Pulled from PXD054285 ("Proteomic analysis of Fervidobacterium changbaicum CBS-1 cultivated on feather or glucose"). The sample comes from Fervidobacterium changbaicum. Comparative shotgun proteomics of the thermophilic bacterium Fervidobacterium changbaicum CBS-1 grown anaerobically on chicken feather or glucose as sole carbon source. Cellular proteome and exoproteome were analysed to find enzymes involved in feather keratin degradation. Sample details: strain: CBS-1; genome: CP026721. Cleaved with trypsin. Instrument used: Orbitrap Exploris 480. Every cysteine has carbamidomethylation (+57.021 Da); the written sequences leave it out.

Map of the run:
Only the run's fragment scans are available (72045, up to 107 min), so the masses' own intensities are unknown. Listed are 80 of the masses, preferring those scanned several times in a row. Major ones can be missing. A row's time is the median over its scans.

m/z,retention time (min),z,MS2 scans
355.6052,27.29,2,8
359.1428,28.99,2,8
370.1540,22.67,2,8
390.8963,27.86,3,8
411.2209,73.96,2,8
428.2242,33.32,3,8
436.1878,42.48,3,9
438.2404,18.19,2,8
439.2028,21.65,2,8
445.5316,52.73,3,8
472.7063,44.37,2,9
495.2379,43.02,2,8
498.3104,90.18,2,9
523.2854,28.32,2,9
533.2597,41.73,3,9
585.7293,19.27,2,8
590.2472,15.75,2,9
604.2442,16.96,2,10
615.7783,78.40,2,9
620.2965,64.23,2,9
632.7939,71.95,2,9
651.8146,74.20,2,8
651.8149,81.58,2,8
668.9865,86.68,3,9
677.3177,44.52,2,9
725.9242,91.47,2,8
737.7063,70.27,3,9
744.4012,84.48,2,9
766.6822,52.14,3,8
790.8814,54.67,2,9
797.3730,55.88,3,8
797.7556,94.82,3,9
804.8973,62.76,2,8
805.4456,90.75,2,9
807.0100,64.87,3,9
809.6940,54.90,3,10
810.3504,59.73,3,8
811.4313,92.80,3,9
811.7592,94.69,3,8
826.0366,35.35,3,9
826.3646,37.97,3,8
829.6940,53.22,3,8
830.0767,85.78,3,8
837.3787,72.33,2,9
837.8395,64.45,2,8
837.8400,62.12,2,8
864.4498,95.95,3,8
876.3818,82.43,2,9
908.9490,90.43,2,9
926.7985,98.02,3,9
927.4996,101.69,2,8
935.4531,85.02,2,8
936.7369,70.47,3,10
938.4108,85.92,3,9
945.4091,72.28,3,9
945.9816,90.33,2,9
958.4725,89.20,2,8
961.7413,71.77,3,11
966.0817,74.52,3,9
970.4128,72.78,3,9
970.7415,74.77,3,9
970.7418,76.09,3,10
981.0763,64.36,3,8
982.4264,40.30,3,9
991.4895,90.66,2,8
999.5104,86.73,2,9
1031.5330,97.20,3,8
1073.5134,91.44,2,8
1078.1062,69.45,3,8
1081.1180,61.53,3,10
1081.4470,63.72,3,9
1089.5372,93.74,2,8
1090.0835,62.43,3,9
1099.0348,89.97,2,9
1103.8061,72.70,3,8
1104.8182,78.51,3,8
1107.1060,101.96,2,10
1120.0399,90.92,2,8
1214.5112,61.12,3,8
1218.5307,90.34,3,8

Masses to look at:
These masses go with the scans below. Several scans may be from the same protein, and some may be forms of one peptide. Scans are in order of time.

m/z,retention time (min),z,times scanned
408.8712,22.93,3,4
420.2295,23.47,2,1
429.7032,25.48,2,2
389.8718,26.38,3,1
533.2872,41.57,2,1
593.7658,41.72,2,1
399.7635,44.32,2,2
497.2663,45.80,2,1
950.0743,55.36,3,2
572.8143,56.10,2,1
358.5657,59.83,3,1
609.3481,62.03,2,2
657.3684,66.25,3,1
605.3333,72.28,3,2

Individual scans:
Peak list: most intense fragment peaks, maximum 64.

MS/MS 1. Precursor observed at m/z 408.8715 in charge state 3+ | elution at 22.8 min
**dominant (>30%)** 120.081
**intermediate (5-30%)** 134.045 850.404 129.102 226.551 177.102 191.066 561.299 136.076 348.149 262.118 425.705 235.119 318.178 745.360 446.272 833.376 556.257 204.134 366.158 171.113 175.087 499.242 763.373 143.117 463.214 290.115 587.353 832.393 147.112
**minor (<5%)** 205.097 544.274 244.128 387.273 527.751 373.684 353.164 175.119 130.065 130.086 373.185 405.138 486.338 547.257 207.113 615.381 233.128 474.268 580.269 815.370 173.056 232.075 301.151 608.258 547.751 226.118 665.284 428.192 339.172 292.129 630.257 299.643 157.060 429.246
Matches: no reliable match

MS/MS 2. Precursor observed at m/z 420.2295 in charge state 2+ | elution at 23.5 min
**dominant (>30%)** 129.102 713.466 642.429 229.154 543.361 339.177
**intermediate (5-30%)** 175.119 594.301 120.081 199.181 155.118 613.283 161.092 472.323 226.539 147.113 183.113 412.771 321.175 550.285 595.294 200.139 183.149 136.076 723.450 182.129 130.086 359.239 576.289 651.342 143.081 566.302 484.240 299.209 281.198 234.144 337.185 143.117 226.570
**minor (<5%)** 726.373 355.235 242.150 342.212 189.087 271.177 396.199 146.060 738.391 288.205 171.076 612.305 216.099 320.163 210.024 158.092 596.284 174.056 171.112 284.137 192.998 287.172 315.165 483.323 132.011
Matches:
* LIEYSSK [fairly high, 90%]
From: ROK family protein (CBS1_02580, A0ABX5QQJ4)
Fragment matches: y1-H2O at 129.102 | y1-NH3 at 130.086 | Y immonium at 136.076 | y1 at 147.113 | a2 at 199.181 | y2 at 234.144 | y3 at 321.175 | y4 at 484.240 | y5 at 613.283 | y6 at 726.373

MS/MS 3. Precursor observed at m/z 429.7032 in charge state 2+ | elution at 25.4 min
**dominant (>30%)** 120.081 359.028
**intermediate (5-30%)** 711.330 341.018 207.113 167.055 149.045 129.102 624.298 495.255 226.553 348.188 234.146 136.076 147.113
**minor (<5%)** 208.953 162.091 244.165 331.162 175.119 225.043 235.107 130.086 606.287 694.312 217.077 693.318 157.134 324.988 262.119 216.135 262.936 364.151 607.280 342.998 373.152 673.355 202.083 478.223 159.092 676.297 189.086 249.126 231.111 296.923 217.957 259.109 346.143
Matches:
* FSEFNSK [high, 99%]
From: Uncharacterized protein (CBS1_06100, A0ABX5QSS1)
Fragment matches: F immonium at 120.081 | y1-H2O at 129.102 | y1-NH3 at 130.086 | y1 at 147.113 | NS internal at 202.083 | a2 at 207.113 | y2-H2O at 216.135 | y2 at 234.146 | b2 at 235.107 | FN internal at 262.119 | y3-NH3 at 331.162 | b3-H2O at 346.143 | y3 at 348.188 | b3 at 364.151 | y4 at 495.255 | y5-H2O at 606.287 | y5 at 624.298 | y6-H2O at 693.318 | y6-NH3 at 694.312 | y6 at 711.330

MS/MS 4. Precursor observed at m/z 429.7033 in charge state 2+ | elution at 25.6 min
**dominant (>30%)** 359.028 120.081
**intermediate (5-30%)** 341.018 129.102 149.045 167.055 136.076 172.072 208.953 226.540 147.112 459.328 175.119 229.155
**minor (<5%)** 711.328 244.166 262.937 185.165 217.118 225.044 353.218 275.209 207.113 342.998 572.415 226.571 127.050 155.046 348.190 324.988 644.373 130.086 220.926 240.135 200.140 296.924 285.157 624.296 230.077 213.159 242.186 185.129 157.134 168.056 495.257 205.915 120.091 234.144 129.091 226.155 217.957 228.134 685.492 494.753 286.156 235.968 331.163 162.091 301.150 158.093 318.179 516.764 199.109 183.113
Same precursor as scan 3 and at about the same time. Shared peaks include that scan's y1, y2, y3, y4, y5 and y6.
Matches:
* FSEFNSK [high, 99%]
From: Uncharacterized protein (CBS1_06100, A0ABX5QSS1)
Fragment matches: F immonium at 120.081 | y1-H2O at 129.102 | y1-NH3 at 130.086 | y1 at 147.112 | a2 at 207.113 | y2-NH3 at 217.118 | y2 at 234.144 | y3-NH3 at 331.163 | y3 at 348.190 | y4 at 495.257 | y5 at 624.296 | y6 at 711.328

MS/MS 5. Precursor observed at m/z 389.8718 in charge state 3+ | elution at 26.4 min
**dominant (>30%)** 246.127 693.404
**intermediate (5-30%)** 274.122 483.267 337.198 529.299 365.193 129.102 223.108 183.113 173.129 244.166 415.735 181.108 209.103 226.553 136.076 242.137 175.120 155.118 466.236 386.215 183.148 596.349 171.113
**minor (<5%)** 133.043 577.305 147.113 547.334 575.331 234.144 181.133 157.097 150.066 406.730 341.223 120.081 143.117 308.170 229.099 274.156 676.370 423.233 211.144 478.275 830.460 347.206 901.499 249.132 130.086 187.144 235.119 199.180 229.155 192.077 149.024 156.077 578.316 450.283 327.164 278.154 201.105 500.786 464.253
Matches:
* TIRDYGLDSK [low, 60%]
Fragment matches: y1-H2O at 129.102 | y1-NH3 at 130.086 | Y immonium at 136.076 | y1 at 147.113 | a2 at 187.144 | y2 at 234.144

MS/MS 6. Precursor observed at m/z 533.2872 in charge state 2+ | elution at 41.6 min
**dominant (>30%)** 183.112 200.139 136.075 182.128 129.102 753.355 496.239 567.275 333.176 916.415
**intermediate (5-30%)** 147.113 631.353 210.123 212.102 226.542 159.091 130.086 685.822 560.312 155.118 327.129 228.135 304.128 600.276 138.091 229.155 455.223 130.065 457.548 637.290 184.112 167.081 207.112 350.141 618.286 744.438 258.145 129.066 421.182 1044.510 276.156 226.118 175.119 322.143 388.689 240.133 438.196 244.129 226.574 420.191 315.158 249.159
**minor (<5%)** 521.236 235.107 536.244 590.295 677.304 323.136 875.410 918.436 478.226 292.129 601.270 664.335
Matches:
* ASYIAGASIGR [fairly high, 90%]
From: Tetratricopeptide repeat protein (CBS1_04210, A0ABX5QS76)
Fragment matches: Y immonium at 136.075 | y1 at 175.119 | b3-H2O at 304.128 | b3 at 322.143 | y6 at 560.312 | y7 at 631.353 | y8 at 744.438
Probable second peptide in the scan: QVPNDKYWAYGEK (3+), giving y1 at 147.113 | b2 at 228.135 | y2 at 276.156 | y3 at 333.176 | y4 at 496.239 | y5 at 567.275 | y6 at 753.355 | y7 at 916.415 | y8 at 1044.510

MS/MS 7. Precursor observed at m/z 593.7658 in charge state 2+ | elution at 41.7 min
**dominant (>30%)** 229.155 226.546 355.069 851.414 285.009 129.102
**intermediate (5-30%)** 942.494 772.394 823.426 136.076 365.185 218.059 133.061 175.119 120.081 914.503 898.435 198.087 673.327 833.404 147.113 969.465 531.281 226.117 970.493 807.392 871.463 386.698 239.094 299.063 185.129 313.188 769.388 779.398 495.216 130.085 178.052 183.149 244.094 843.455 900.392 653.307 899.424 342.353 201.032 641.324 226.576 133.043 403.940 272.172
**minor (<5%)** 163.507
Matches:
* GCAEQYISMK [fairly high, 90%]
From: ROK family protein (CBS1_02580, A0ABX5QQJ4)
Fragment matches: y1-H2O at 129.102 | y1-NH3 at 130.085 | C(cam) immonium at 133.043 | Y immonium at 136.076 | y1 at 147.113 | b2 at 218.059 | y3 at 365.185 | y5 at 641.324 | y6 at 769.388 | y7 at 898.435 | y8 at 969.465

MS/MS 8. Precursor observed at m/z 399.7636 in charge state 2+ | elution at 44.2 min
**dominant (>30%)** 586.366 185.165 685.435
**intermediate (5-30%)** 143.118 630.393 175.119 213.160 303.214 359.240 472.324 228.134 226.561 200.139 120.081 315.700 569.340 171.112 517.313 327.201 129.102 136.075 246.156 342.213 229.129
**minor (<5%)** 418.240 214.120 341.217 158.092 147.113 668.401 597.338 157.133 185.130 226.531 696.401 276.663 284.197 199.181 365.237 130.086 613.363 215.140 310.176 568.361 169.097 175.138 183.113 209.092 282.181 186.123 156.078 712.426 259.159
Matches:
* IVNIIAR [high, 98%]
From: Uncharacterized protein (CBS1_06100, A0ABX5QSS1)
Fragment matches: IA-CO internal at 157.133 | y1-NH3 at 158.092 | y1 at 175.119 | IA internal at 185.130 | a2 at 185.165 | VN-CO internal at 186.123 | NI-CO internal at 200.139 | b2 at 213.160 | VN internal at 214.120 | NI internal at 228.134 | y2-NH3 at 229.129 | y2 at 246.156 | b3-NH3 at 310.176 | b3 at 327.201 | NII internal at 341.217 | y3-NH3 at 342.213 | y3 at 359.240 | y4 at 472.324 | y5-NH3 at 569.340 | y5 at 586.366 | y6 at 685.435

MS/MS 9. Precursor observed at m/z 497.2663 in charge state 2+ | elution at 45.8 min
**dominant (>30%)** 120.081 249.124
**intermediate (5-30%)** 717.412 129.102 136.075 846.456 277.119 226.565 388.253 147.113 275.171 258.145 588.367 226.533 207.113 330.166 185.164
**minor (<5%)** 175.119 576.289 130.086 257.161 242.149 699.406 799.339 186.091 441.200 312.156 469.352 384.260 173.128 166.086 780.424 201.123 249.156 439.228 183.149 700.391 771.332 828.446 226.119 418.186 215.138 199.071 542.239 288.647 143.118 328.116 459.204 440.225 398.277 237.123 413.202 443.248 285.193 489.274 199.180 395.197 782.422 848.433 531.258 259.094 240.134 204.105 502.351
Matches:
* FEESILQK [fairly high, 95%]
From: Uncharacterized protein (CBS1_06100, A0ABX5QSS1)
Fragment matches: F immonium at 120.081 | y1-H2O at 129.102 | y1-NH3 at 130.086 | y1 at 147.113 | SI-CO internal at 173.128 | SI internal at 201.123 | LQ internal at 242.149 | a2 at 249.124 | y2-H2O at 257.161 | y2-NH3 at 258.145 | EE internal at 259.094 | y2 at 275.171 | b2 at 277.119 | ESI-H2O internal at 312.156 | ESI internal at 330.166 | y3 at 388.253 | ESIL internal at 443.248 | EESI internal at 459.204 | y5 at 588.367 | y6-H2O at 699.406 | y6-NH3 at 700.391 | y6 at 717.412 | y7-H2O at 828.446 | y7 at 846.456

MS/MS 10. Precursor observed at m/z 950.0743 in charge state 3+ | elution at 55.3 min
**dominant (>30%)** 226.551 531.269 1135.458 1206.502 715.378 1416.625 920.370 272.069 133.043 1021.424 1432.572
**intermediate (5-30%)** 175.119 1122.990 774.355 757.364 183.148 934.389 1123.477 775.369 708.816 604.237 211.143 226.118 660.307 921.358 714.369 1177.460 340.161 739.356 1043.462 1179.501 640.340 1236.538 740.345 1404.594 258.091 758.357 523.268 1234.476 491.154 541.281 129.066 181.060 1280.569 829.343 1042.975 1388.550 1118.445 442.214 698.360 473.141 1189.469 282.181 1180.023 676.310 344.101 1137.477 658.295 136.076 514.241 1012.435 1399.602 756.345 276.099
Matches: not identified

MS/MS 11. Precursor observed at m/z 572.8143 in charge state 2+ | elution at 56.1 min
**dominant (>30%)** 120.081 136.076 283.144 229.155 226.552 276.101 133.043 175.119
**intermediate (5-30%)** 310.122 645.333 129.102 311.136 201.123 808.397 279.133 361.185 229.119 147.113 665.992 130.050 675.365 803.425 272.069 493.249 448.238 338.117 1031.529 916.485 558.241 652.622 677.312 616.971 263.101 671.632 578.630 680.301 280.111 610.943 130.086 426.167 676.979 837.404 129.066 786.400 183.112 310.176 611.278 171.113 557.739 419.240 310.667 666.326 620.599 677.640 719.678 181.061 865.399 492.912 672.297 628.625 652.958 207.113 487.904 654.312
Matches:
* LDLQNITAEK [fairly high, 90%]
From: Uncharacterized protein (CBS1_06100, A0ABX5QSS1)
Fragment matches: y1-H2O at 129.102 | y1-NH3 at 130.086 | y1 at 147.113 | a2 at 201.123 | b2 at 229.119 | y4 at 448.238 | y6 at 675.365 | y7-NH3 at 786.400 | y7 at 803.425 | y9 at 1031.529

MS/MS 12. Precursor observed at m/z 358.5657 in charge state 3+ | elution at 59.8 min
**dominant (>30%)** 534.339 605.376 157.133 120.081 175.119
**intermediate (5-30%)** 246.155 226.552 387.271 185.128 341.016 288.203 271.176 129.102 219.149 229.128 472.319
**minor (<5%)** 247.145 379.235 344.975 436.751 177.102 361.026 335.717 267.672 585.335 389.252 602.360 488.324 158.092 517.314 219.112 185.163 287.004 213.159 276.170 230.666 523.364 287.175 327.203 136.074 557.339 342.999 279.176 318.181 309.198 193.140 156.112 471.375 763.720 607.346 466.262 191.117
Against scan 8, the neutral mass is about 275.16 Da heavier. Shared peaks include scan 8's y1, y2 and y4. Shifted by that mass: that scan's b2 to 488.324 (b4 here), b3 to 602.360 (b5 here).
Matches:
* FKIVNIIAR [fairly high, 85%]
From: Uncharacterized protein (CBS1_06100, A0ABX5QSS1)
Fragment matches: F immonium at 120.081 | y1-NH3 at 158.092 | y1 at 175.119 | y2-NH3 at 229.128 | y2 at 246.155 | b2 at 276.170 | IVN internal at 327.203 | b3 at 389.252 | y4 at 472.319 | b4 at 488.324 | b5-NH3 at 585.335 | b5 at 602.360

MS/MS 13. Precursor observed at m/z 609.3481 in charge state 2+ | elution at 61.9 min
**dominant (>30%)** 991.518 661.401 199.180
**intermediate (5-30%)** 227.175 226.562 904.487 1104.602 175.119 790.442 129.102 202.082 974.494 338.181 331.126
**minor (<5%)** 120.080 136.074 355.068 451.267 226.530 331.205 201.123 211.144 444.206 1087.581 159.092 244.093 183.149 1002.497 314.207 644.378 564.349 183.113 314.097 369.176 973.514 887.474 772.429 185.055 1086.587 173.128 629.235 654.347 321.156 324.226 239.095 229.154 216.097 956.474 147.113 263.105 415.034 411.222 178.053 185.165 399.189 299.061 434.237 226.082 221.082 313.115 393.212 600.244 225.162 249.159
Matches:
* ILSNEPLLYR [high, 99%]
From: Uncharacterized protein (CBS1_06100, A0ABX5QSS1)
Fragment matches: Y immonium at 136.074 | LS-CO internal at 173.128 | y1 at 175.119 | LS-H2O internal at 183.113 | PL-CO internal at 183.149 | a2 at 199.180 | LS internal at 201.123 | SN internal at 202.082 | PL internal at 211.144 | NE-CO internal at 216.097 | NE-H2O internal at 226.082 | b2 at 227.175 | NE internal at 244.093 | SNE-H2O internal at 313.115 | b3 at 314.207 | y2-NH3 at 321.156 | PLL internal at 324.226 | SNE internal at 331.126 | y5(2+) at 331.205 | y2 at 338.181 | b4-NH3 at 411.222 | y3-NH3 at 434.237 | LSNE internal at 444.206 | y3 at 451.267 | y4 at 564.349 | y5-NH3 at 644.378 | b6 at 654.347 | y5 at 661.401 | y6-H2O at 772.429 | y6 at 790.442 | y7 at 904.487 | y8-H2O at 973.514 | y8-NH3 at 974.494 | y8 at 991.518 | y9-H2O at 1086.587 | y9-NH3 at 1087.581 | y9 at 1104.602

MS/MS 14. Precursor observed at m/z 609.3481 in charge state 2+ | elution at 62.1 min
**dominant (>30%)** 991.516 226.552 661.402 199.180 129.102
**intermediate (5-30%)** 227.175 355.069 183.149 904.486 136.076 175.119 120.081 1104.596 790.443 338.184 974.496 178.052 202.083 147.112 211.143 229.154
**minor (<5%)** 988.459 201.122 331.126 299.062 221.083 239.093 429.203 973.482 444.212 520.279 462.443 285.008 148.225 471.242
The same precursor as scan 13 and at about the same time. Shared peaks include that scan's b2, y1, y2, y5, y6, y7, y8 and y9.
Matches:
* ILSNEPLLYR [high, 99%]
From: Uncharacterized protein (CBS1_06100, A0ABX5QSS1)
Fragment matches: Y immonium at 136.076 | y1 at 175.119 | PL-CO internal at 183.149 | a2 at 199.180 | LS internal at 201.122 | SN internal at 202.083 | PL internal at 211.143 | b2 at 227.175 | SNE internal at 331.126 | y2 at 338.184 | y5 at 661.402 | y6 at 790.443 | y7 at 904.486 | y8-NH3 at 974.496 | y8 at 991.516 | y9 at 1104.596

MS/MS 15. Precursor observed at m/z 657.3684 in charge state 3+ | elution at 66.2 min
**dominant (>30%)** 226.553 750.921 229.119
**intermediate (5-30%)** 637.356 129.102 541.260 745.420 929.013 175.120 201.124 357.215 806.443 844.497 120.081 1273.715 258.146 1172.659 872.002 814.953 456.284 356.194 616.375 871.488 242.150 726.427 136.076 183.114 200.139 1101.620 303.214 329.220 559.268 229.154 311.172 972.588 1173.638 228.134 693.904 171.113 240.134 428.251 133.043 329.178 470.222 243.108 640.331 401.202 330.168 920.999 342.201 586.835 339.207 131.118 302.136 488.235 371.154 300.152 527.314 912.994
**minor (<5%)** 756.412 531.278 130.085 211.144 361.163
Relative to scan 11, the neutral mass is about 825.47 Da heavier. The peaks in common include scan 11's b2. Shifted by that mass: that scan's y1 to 972.588 (y8 here), y4 to 1273.715 (y11 here).
Matches:
* LDLQNITAEKVEALEKR [high, 99%]
From: Uncharacterized protein (CBS1_06100, A0ABX5QSS1)
Fragment matches: y1 at 175.120 | NI-CO internal at 200.139 | a2 at 201.124 | NI internal at 228.134 | b2 at 229.119 | EK-H2O internal at 240.134 | LQ internal at 242.150 | QN internal at 243.108 | EK internal at 258.146 | TAE internal at 302.136 | y2 at 303.214 | b3 at 342.201 | LQN internal at 356.194 | EKV internal at 357.215 | AEKV internal at 428.251 | y10(2+) at 586.835 | y5 at 616.375 | y11(2+) at 637.356 | y12(2+) at 693.904 | y6 at 745.420 | y13(2+) at 750.921 | y14-NH3(2+) at 806.443 | y14(2+) at 814.953 | y7 at 844.497 | y15(2+) at 871.488 | y16(2+) at 929.013 | y8 at 972.588 | y9 at 1101.620 | y10 at 1172.659 | y11 at 1273.715

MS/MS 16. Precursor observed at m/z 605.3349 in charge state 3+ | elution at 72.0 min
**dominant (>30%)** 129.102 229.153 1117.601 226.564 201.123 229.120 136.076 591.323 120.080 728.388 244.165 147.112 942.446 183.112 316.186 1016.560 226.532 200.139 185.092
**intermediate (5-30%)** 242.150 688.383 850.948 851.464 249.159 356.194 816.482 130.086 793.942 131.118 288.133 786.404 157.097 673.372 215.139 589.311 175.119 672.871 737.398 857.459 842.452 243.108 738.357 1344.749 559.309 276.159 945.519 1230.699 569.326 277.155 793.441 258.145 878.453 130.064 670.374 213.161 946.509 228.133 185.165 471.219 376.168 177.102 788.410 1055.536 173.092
Compared with scan 15, the neutral mass is about 156.10 Da lighter. Shared peaks include scan 15's b2. Moved by the same mass: that scan's y2 to 147.112 (y1 here), y6 to 589.311 (y5 here), y7 to 688.383 (y6 here), y8 to 816.482 (y7 here), y9 to 945.519 (y8 here).
Matches:
* LDLQNITAEKVEALEK [high, 99%]
From: Uncharacterized protein (CBS1_06100, A0ABX5QSS1)
Fragment matches: y1-H2O at 129.102 | y1-NH3 at 130.086 | y1 at 147.112 | a2 at 201.123 | b2 at 229.120 | y2-H2O at 258.145 | y2 at 276.159 | LQN internal at 356.194 | DLQN internal at 471.219 | y10(2+) at 559.309 | y5 at 589.311 | y6-H2O at 670.374 | y12(2+) at 672.871 | y12(2+) M+1 at 673.372 | y6 at 688.383 | y13-NH3(2+) at 728.388 | y14(2+) at 793.441 | y14(2+) M+1 at 793.942 | y7 at 816.482 | y15-NH3(2+) at 842.452 | y15(2+) at 850.948 | b8-H2O at 851.464 | y8 at 945.519 | y9 at 1016.560 | y10 at 1117.601 | y11 at 1230.699 | y12 at 1344.749

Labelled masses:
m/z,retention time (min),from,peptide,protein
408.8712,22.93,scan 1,unlabelled,-
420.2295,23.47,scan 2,LIEYSSK,ROK family protein (A0ABX5QQJ4)
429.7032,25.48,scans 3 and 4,FSEFNSK,Uncharacterized protein (A0ABX5QSS1)
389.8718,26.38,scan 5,TIRDYGLDSK (uncertain),-
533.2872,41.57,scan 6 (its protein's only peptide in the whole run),ASYIAGASIGR,Tetratricopeptide repeat protein (A0ABX5QS76) (rests on one peptide)
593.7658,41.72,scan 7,GCAEQYISMK,ROK family protein (A0ABX5QQJ4)
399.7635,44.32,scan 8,IVNIIAR,Uncharacterized protein (A0ABX5QSS1)
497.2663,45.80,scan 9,FEESILQK,Uncharacterized protein (A0ABX5QSS1)
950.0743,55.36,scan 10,unlabelled,-
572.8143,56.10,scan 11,LDLQNITAEK,Uncharacterized protein (A0ABX5QSS1)
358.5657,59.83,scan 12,FKIVNIIAR,Uncharacterized protein (A0ABX5QSS1)
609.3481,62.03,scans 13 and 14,ILSNEPLLYR,Uncharacterized protein (A0ABX5QSS1)
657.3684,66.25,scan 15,LDLQNITAEKVEALEKR,Uncharacterized protein (A0ABX5QSS1)
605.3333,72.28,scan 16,LDLQNITAEKVEALEK,Uncharacterized protein (A0ABX5QSS1)

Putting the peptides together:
- Scans 2 and 7: 2 peptides of ROK family protein (CBS1_02580, A0ABX5QQJ4). These scans cover residues 171-180 and 255-261 of its 298 residues.
- Scans 3, 4, 8, 9, 11, 12, 13, 14, 15 and 16: 8 peptides of Uncharacterized protein (CBS1_06100, A0ABX5QSS1). These scans cover residues 89-97, 166-199 and 218-225 of its 259 residues.